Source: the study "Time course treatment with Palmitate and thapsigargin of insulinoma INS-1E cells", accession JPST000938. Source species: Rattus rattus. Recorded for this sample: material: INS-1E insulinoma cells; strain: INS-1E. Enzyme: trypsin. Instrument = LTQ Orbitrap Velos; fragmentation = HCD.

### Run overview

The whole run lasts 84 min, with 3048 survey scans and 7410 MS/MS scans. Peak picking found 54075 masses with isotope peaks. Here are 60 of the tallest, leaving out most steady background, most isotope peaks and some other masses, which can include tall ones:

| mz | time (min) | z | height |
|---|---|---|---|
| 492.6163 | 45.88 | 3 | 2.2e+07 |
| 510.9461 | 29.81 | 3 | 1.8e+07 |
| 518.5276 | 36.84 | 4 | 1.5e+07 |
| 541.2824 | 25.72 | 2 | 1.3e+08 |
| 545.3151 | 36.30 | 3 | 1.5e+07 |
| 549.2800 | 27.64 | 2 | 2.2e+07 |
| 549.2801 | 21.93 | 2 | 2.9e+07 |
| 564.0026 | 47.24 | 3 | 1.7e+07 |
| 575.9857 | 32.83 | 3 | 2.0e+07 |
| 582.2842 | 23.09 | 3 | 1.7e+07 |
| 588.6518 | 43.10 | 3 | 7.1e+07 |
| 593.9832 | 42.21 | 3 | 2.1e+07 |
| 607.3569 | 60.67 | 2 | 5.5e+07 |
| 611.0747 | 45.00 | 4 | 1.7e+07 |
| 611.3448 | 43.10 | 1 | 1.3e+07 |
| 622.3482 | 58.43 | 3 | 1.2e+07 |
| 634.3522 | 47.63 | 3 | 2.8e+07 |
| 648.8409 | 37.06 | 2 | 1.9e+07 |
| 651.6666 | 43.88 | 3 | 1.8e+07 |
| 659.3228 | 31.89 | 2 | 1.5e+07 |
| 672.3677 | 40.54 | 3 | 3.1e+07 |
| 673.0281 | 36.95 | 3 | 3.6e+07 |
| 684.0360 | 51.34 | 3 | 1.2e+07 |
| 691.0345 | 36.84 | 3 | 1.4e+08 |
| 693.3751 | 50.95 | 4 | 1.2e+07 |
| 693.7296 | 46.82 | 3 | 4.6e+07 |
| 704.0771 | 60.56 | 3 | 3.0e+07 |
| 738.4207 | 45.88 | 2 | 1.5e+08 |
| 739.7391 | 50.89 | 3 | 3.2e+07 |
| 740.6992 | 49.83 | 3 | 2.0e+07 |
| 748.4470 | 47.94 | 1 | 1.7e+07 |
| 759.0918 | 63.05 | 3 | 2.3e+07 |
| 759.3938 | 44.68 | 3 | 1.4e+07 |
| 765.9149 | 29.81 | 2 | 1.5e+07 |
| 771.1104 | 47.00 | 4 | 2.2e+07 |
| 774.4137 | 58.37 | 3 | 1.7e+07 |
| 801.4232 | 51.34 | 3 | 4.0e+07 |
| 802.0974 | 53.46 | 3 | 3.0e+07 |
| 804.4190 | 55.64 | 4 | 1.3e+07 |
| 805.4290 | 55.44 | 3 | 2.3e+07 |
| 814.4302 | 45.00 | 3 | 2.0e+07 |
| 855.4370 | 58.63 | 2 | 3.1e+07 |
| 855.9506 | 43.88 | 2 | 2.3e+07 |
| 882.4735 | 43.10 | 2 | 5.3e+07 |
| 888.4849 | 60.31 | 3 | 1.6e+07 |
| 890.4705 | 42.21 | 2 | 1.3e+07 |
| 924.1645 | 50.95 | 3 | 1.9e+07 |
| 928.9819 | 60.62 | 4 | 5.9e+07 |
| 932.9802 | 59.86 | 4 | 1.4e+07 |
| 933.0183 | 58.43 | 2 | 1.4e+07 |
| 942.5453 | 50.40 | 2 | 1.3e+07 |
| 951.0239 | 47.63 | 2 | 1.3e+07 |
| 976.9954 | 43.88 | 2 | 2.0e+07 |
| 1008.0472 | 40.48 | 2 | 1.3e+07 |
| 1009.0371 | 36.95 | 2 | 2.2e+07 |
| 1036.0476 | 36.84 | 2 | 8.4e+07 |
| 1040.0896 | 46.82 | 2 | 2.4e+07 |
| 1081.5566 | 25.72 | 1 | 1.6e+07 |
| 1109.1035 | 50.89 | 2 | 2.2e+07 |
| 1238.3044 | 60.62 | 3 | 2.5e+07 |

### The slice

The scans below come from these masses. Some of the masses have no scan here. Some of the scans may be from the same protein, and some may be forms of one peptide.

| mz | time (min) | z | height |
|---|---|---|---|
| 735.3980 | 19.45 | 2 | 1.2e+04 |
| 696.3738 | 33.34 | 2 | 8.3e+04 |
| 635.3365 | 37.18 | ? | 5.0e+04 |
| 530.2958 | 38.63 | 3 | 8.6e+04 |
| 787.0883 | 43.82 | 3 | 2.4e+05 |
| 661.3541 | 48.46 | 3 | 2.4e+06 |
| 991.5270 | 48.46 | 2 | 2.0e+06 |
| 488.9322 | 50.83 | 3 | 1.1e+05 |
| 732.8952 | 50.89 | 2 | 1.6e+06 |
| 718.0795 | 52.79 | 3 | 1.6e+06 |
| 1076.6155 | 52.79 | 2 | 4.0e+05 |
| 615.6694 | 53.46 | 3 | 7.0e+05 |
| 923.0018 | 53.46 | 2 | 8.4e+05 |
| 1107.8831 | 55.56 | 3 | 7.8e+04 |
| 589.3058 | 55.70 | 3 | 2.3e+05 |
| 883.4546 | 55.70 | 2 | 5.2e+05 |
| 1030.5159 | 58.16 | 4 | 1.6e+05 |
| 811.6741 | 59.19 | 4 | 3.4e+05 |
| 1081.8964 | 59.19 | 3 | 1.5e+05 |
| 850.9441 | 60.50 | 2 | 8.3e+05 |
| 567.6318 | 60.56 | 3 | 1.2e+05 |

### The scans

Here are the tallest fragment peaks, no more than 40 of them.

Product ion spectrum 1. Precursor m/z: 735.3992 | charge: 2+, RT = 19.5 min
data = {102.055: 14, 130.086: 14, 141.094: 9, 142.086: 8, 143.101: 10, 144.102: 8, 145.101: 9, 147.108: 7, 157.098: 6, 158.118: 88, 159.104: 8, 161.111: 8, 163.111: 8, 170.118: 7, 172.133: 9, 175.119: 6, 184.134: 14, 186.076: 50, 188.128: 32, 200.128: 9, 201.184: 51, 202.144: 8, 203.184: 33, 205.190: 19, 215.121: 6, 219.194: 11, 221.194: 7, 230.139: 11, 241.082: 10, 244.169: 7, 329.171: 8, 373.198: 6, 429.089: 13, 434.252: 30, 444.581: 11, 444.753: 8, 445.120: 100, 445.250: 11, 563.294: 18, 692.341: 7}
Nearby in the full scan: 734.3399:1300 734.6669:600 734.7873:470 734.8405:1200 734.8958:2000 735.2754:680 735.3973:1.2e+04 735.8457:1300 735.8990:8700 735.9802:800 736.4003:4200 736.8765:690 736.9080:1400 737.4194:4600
Potential peptides:
* [iTRAQ8plex]-EEEETPK[iTRAQ8plex] (likely)
* [iTRAQ8plex]-EEETPEK[iTRAQ8plex] (long shot)
The evidence is split between these peptides.
Assignments under the best match:
m/z 434.252: b1
m/z 563.294: b2
m/z 102.055: imm. E
m/z 445.250: y5-H2O^2
m/z 692.341: b3

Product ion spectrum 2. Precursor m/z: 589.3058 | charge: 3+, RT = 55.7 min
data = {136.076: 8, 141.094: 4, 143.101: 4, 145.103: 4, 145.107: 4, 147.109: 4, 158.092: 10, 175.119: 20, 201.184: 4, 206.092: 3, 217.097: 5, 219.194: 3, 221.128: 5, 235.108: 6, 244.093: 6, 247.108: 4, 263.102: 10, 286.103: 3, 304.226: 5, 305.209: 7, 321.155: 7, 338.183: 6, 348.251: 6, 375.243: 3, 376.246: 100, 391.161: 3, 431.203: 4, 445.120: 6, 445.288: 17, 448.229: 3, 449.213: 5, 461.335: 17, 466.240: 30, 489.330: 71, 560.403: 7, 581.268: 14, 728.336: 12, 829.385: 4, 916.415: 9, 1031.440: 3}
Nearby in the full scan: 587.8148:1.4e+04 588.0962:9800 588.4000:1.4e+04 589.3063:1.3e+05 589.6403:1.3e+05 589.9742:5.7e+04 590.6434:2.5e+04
Potential peptides:
* [iTRAQ8plex]-ALVFDSTFDQYR (near certain)
Assignments:
m/z 376.246: b1
m/z 489.330: b2
m/z 466.240: y3
m/z 175.119: y1
m/z 461.335: a2
m/z 581.268: y4
m/z 728.336: y5
m/z 263.102: internal-FD
m/z 158.092: y1-NH3
m/z 916.415: y7
m/z 136.076: imm. Y
m/z 321.155: y2-NH3
m/z 560.403: a3
m/z 305.209: cleaved tag
m/z 235.108: internal-FD-CO
m/z 338.183: y2
m/z 348.251: a1
m/z 244.093: internal-DQ
m/z 449.213: y3-NH3
m/z 829.385: y6
m/z 448.229: y3-H2O
m/z 1031.440: y8
m/z 391.161: internal-FDQ

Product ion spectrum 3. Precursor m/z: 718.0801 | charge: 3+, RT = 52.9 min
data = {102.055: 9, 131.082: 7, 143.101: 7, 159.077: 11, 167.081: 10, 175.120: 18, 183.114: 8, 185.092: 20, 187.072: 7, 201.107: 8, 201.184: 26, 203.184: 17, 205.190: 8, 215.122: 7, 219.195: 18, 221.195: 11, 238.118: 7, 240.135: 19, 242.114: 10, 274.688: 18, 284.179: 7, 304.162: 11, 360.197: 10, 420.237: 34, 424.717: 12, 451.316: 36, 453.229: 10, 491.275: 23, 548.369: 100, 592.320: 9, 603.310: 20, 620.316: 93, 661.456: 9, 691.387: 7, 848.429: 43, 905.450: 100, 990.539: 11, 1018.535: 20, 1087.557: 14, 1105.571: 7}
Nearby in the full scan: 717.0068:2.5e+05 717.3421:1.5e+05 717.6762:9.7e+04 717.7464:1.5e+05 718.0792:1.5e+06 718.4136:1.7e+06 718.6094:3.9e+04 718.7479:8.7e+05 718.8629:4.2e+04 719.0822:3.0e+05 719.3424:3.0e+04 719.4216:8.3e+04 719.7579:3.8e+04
Potential peptides:
* [iTRAQ8plex]-DAEVEGLSATTLLPK[iTRAQ8plex] (near certain)
Assignments:
m/z 548.369: y2
m/z 905.450: b6
m/z 620.316: b3
m/z 848.429: b5
m/z 451.316: y1
m/z 420.237: b1
m/z 491.275: b2
m/z 1018.535: b7
m/z 274.688: y2^2
m/z 1087.557: b8-H2O
m/z 990.539: a7
m/z 159.077: internal-SA
m/z 592.320: a3
m/z 102.055: imm. E
m/z 661.456: y3
m/z 131.082: internal-SA-CO
m/z 187.072: internal-EG
m/z 1105.571: b8

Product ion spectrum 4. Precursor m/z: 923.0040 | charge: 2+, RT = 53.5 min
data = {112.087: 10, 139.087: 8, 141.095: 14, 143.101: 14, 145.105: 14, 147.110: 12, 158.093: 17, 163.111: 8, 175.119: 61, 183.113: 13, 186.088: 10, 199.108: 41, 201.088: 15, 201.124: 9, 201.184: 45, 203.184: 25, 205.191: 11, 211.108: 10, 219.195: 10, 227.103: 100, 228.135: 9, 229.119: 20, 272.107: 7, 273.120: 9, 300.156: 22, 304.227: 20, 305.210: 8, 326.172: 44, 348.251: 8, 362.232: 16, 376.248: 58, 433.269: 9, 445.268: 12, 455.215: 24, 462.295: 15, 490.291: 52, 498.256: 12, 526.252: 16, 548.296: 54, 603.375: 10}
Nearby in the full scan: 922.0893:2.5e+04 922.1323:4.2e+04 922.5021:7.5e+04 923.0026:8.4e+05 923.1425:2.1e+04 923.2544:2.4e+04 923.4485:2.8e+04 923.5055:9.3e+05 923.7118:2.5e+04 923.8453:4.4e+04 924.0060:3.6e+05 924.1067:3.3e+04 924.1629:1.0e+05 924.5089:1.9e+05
Potential peptides:
* [iTRAQ8plex]-ANIPEVEAVLNTDR (very likely)
Assignments:
m/z 175.119: y1
m/z 376.248: b1
m/z 490.291: b2
m/z 326.172: internal-PEV
m/z 455.215: internal-PEVE
m/z 300.156: internal-VEA
m/z 158.093: y1-NH3
m/z 526.252: internal-PEVEA
m/z 462.295: a2
m/z 112.087: imm. R-NH3
m/z 603.375: b3
m/z 273.120: y2-NH3
m/z 305.210: cleaved tag
m/z 348.251: a1

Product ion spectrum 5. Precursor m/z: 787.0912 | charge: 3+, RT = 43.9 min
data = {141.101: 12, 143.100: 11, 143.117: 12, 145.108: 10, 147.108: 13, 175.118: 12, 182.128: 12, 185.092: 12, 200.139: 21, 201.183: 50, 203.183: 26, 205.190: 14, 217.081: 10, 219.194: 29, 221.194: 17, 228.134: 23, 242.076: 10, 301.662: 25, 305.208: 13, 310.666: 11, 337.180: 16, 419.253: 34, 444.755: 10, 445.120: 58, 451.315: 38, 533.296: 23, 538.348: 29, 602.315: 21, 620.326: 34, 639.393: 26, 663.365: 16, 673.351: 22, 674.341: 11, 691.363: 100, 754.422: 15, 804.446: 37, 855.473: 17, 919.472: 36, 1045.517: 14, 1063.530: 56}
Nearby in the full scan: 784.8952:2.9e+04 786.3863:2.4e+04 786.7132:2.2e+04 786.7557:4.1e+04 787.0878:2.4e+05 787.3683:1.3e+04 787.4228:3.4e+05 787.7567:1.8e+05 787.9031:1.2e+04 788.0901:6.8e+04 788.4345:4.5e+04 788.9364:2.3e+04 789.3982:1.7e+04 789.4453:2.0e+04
Potential peptides:
* [iTRAQ8plex]-NNSAIDSGINLTTDTSK[iTRAQ8plex] (near certain)
Assignments:
m/z 691.363: b4
m/z 1063.530: b8
m/z 451.315: y1
m/z 804.446: b5
m/z 919.472: b6
m/z 620.326: b3
m/z 419.253: b1
m/z 538.348: y2
m/z 639.393: y3
m/z 228.134: internal-IN
m/z 533.296: b2
m/z 673.351: b4-H2O
m/z 602.315: b3-H2O
m/z 200.139: internal-IN-CO
m/z 855.473: y5
m/z 663.365: a4
m/z 754.422: y4
m/z 1045.517: b8-H2O
m/z 305.208: cleaved tag
m/z 674.341: b4-NH3
m/z 217.081: internal-TD

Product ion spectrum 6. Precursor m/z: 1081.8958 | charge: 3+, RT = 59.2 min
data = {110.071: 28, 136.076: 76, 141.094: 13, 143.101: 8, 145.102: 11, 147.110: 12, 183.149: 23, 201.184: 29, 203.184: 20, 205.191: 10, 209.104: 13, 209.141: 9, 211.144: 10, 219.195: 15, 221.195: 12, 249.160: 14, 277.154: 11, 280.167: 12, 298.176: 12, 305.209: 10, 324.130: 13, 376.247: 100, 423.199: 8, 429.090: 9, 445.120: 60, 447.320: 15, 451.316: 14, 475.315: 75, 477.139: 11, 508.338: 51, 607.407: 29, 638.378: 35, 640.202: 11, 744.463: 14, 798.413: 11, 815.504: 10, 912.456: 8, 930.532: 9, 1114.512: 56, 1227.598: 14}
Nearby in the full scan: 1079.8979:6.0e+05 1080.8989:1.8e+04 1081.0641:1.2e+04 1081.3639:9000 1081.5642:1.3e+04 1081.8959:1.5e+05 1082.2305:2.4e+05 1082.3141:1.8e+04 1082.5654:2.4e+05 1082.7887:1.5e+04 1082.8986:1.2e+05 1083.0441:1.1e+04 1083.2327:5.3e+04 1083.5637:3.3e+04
Potential peptides:
* [iTRAQ8plex]-AVYC[Carbamidomethyl]NSDIYLLDDPLSAVDAHVGK[iTRAQ8plex] (near certain)
Assignments:
m/z 376.247: b1
m/z 136.076: imm. Y
m/z 475.315: b2
m/z 1114.512: b7
m/z 508.338: y2
m/z 638.378: b3
m/z 607.407: y3
m/z 110.071: imm. H
m/z 183.149: internal-PL-CO
m/z 447.320: a2
m/z 744.463: y4
m/z 451.316: y1
m/z 1227.598: b8
m/z 249.160: internal-IY-CO
m/z 324.130: internal-DAH
m/z 209.104: internal-AH
m/z 298.176: internal-PLS
m/z 280.167: internal-PLS-H2O
m/z 277.154: internal-IY
m/z 477.139: internal-C[Carbamidomethyl]NSD
m/z 798.413: b4
m/z 815.504: y5
m/z 211.144: internal-PL
m/z 305.209: cleaved tag
m/z 930.532: y6
m/z 912.456: b5
m/z 423.199: internal-VDAH

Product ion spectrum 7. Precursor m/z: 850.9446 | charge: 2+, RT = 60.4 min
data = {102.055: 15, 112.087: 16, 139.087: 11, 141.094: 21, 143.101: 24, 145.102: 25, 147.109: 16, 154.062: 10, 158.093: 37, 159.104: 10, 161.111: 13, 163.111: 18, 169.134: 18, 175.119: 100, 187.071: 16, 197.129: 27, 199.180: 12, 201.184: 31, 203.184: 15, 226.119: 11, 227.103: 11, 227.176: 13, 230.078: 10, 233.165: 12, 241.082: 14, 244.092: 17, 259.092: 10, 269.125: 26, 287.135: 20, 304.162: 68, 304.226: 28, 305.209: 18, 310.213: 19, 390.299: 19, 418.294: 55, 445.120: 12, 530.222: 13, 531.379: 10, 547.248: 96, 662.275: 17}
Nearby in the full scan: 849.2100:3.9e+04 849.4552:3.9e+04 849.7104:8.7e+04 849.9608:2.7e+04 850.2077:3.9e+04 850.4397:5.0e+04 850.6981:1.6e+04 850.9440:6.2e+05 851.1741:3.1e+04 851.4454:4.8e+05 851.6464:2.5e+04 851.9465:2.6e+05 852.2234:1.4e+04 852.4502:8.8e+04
Potential peptides:
* [iTRAQ8plex]-IIM[Oxidation]LFTDGGEER (near certain)
Assignments:
m/z 175.119: y1
m/z 547.248: y5
m/z 304.162: y2
m/z 418.294: b1
m/z 158.093: y1-NH3
m/z 287.135: y2-NH3
m/z 390.299: a1
m/z 305.209: cleaved tag
m/z 244.092: internal-GGE
m/z 662.275: y6
m/z 187.071: internal-GE
m/z 112.087: imm. R-NH3
m/z 102.055: imm. E
m/z 241.082: internal-EE-H2O
m/z 530.222: y5-NH3
m/z 230.078: internal-DGG
m/z 531.379: b2
m/z 259.092: internal-EE

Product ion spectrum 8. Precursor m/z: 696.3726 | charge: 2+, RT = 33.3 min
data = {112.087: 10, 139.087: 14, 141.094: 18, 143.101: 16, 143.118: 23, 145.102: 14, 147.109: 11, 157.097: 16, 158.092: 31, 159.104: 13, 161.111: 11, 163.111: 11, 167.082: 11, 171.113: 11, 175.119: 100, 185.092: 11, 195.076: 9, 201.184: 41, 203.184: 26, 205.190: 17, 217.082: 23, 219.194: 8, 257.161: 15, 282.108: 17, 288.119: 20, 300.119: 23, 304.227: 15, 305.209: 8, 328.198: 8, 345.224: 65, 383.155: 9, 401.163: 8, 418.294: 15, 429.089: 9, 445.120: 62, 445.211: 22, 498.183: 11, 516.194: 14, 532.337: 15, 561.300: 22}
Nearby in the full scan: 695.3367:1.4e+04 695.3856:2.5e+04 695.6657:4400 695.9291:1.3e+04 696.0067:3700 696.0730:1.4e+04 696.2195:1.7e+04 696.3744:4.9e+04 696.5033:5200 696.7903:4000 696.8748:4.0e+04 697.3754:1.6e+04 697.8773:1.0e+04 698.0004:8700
Potential peptides:
* [iTRAQ8plex]-LNPSDTDAVR (near certain)
Assignments:
m/z 175.119: y1
m/z 345.224: y3
m/z 158.092: y1-NH3
m/z 300.119: internal-PSD
m/z 561.300: y5
m/z 288.119: internal-TDA
m/z 282.108: internal-PSD-H2O
m/z 257.161: y2-NH3
m/z 418.294: b1
m/z 532.337: b2
m/z 516.194: internal-PSDTD
m/z 112.087: imm. R-NH3
m/z 401.163: internal-PSDT
m/z 328.198: y3-NH3
m/z 305.209: cleaved tag

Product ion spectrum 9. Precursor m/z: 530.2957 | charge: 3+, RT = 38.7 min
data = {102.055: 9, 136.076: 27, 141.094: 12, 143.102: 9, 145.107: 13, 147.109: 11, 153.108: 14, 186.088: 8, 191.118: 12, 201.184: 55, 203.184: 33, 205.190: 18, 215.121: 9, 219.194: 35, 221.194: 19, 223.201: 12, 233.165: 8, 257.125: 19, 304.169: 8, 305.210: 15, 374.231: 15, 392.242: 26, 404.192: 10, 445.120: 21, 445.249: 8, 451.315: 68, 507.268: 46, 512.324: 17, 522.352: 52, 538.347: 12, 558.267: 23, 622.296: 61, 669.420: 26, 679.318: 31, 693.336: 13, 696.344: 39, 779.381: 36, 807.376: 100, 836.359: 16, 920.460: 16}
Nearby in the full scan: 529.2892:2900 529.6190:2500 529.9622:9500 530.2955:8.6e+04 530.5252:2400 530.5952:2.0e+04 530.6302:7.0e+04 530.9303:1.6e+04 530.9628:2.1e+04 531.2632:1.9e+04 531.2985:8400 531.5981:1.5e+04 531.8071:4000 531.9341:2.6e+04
Potential peptides:
* [iTRAQ8plex]-SDDGQIFAK[iTRAQ8plex] (near certain)
Assignments:
m/z 807.376: b5
m/z 451.315: y1
m/z 622.296: b3
m/z 522.352: y2
m/z 507.268: b2
m/z 779.381: a5
m/z 679.318: b4
m/z 392.242: b1
m/z 669.420: y3
m/z 920.460: b6
m/z 305.210: cleaved tag
m/z 186.088: internal-GQ

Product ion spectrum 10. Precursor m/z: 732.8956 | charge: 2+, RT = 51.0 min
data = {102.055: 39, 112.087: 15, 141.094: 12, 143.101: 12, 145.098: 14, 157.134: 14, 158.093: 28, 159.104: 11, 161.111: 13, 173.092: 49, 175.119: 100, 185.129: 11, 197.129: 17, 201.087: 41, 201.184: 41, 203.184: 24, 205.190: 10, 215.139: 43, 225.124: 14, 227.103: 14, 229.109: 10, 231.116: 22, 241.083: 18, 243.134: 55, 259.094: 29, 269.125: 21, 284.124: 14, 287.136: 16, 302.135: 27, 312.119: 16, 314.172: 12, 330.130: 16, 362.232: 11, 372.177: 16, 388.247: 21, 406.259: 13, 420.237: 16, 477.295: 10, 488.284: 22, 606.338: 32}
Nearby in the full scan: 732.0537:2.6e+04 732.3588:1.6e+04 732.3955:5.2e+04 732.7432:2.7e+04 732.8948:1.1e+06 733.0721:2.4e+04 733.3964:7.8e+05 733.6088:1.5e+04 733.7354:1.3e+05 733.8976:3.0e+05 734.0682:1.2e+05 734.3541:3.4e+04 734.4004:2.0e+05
Potential peptides:
* [iTRAQ8plex]-TAELEEALER (near certain)
Assignments:
m/z 175.119: y1
m/z 102.055: imm. E
m/z 606.338: b3
m/z 158.093: y1-NH3
m/z 488.284: y4
m/z 372.177: internal-ELE
m/z 312.119: internal-EEA-H2O
m/z 287.136: y2-NH3
m/z 330.130: internal-EEA
m/z 112.087: imm. R-NH3
m/z 406.259: b1
m/z 314.172: internal-AEL
m/z 477.295: b2

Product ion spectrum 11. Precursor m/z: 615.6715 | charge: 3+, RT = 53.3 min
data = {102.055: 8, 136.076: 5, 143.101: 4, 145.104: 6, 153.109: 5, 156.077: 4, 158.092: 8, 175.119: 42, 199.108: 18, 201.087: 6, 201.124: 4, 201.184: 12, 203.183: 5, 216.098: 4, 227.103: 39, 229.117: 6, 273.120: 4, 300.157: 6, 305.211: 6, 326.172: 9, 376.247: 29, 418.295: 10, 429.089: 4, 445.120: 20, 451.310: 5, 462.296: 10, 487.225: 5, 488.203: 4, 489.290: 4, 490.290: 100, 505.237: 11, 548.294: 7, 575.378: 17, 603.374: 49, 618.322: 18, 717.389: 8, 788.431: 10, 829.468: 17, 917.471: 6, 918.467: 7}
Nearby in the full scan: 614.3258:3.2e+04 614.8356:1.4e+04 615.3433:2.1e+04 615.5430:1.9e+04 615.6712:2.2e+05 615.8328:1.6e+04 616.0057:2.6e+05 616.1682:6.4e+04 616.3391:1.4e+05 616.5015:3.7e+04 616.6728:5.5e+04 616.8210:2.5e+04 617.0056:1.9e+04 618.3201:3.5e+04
Same neutral mass as scan 4, at another charge and at about the same time. The peaks in common include scan 4's b1, b2, b3 and y1.
Potential peptides:
* [iTRAQ8plex]-ANIPEVEAVLNTDR (near certain)
Assignments:
m/z 490.290: b2
m/z 603.374: b3
m/z 175.119: y1
m/z 227.103: internal-PE
m/z 376.247: b1
m/z 199.108: internal-PE-CO
m/z 618.322: y5
m/z 829.468: b5
m/z 575.378: a3
m/z 505.237: y4
m/z 462.296: a2
m/z 788.431: y7
m/z 326.172: internal-PEV
m/z 717.389: y6
m/z 158.092: y1-NH3
m/z 102.055: imm. E
m/z 918.467: y8+i
m/z 201.087: internal-EA
m/z 300.157: internal-VEA
m/z 917.471: y8
m/z 229.117: internal-EV
m/z 305.211: cleaved tag
m/z 487.225: y4-H2O
m/z 216.098: internal-NT
m/z 273.120: y2-NH3
m/z 488.203: y4-NH3
m/z 201.124: internal-EV-CO

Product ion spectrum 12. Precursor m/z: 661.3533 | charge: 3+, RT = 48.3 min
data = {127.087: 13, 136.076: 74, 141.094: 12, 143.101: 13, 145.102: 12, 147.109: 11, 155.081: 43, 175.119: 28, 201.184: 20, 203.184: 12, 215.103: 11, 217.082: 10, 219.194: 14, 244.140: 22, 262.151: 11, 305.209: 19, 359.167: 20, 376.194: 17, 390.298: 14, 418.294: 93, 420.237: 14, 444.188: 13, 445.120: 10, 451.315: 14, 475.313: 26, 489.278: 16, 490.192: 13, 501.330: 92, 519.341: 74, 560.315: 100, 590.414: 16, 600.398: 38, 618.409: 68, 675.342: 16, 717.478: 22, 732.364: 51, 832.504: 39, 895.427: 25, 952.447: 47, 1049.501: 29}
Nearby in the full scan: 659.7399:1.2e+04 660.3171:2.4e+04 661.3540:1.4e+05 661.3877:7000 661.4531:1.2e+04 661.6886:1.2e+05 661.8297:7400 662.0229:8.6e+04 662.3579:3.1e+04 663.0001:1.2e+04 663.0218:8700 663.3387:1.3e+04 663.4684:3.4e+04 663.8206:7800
Potential peptides:
* [iTRAQ8plex]-LTVVDTPGYGDAINSR (near certain)
Assignments:
m/z 560.315: y5
m/z 418.294: b1
m/z 501.330: b2-H2O
m/z 519.341: b2
m/z 136.076: imm. Y
m/z 618.409: b3
m/z 732.364: y7
m/z 952.447: y9
m/z 155.081: internal-PG
m/z 832.504: b5
m/z 600.398: b3-H2O
m/z 1049.501: y10
m/z 175.119: y1
m/z 895.427: y8
m/z 244.140: y2-H2O
m/z 717.478: b4
m/z 359.167: y3-NH3
m/z 305.209: cleaved tag
m/z 376.194: y3
m/z 590.414: a3
m/z 675.342: y6
m/z 489.278: y4
m/z 390.298: a1
m/z 127.087: internal-PG-CO
m/z 490.192: internal-PGYGD
m/z 262.151: y2
m/z 215.103: internal-VD
m/z 217.082: internal-DT

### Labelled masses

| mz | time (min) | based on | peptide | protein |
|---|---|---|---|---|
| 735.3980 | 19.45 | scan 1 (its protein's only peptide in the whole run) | [iTRAQ8plex]-EEEETPK[iTRAQ8plex] (uncertain) | Cpsf1, if the peptide is right (rests on one peptide) |
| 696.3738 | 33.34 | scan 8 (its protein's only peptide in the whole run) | [iTRAQ8plex]-LNPSDTDAVR | Smurf1 (rests on one peptide) |
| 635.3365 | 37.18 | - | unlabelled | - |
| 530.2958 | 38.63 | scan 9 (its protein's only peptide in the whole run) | [iTRAQ8plex]-SDDGQIFAK[iTRAQ8plex] | Jrkl (rests on one peptide) |
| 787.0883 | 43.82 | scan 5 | [iTRAQ8plex]-NNSAIDSGINLTTDTSK[iTRAQ8plex] | Atp2b2 |
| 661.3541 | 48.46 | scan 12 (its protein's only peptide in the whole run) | [iTRAQ8plex]-LTVVDTPGYGDAINSR | Septin2 (rests on one peptide) |
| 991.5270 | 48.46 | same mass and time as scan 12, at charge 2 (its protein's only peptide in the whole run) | [iTRAQ8plex]-LTVVDTPGYGDAINSR | Septin2 (rests on one peptide) |
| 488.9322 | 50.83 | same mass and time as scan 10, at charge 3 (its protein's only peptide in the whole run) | [iTRAQ8plex]-TAELEEALER | Ppfia3 (rests on one peptide) |
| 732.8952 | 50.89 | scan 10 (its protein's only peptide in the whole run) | [iTRAQ8plex]-TAELEEALER | Ppfia3 (rests on one peptide) |
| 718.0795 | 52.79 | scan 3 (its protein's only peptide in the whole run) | [iTRAQ8plex]-DAEVEGLSATTLLPK[iTRAQ8plex] | Rabac1 (rests on one peptide) |
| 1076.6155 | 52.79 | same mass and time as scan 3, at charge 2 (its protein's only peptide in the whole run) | [iTRAQ8plex]-DAEVEGLSATTLLPK[iTRAQ8plex] | Rabac1 (rests on one peptide) |
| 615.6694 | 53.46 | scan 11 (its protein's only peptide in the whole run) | [iTRAQ8plex]-ANIPEVEAVLNTDR | Trpc4ap (rests on one peptide) |
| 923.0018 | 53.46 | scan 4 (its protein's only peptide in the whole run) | [iTRAQ8plex]-ANIPEVEAVLNTDR | Trpc4ap (rests on one peptide) |
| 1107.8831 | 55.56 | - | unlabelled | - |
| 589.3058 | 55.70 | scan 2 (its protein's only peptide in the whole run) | [iTRAQ8plex]-ALVFDSTFDQYR | Guf1 (rests on one peptide) |
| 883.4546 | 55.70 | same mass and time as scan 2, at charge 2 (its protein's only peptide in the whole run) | [iTRAQ8plex]-ALVFDSTFDQYR | Guf1 (rests on one peptide) |
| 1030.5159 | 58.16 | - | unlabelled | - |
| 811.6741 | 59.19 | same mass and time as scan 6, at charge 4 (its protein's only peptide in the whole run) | [iTRAQ8plex]-AVYC[Carbamidomethyl]NSDIYLLDDPLSAVDAHVGK[iTRAQ8plex] | Abcc1 (rests on one peptide) |
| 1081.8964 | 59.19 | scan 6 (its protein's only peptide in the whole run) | [iTRAQ8plex]-AVYC[Carbamidomethyl]NSDIYLLDDPLSAVDAHVGK[iTRAQ8plex] | Abcc1 (rests on one peptide) |
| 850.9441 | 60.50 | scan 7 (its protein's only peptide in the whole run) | [iTRAQ8plex]-IIM[Oxidation]LFTDGGEER | Cacna2d1 (rests on one peptide) |
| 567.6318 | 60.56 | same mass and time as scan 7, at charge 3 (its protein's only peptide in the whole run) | [iTRAQ8plex]-IIM[Oxidation]LFTDGGEER | Cacna2d1 (rests on one peptide) |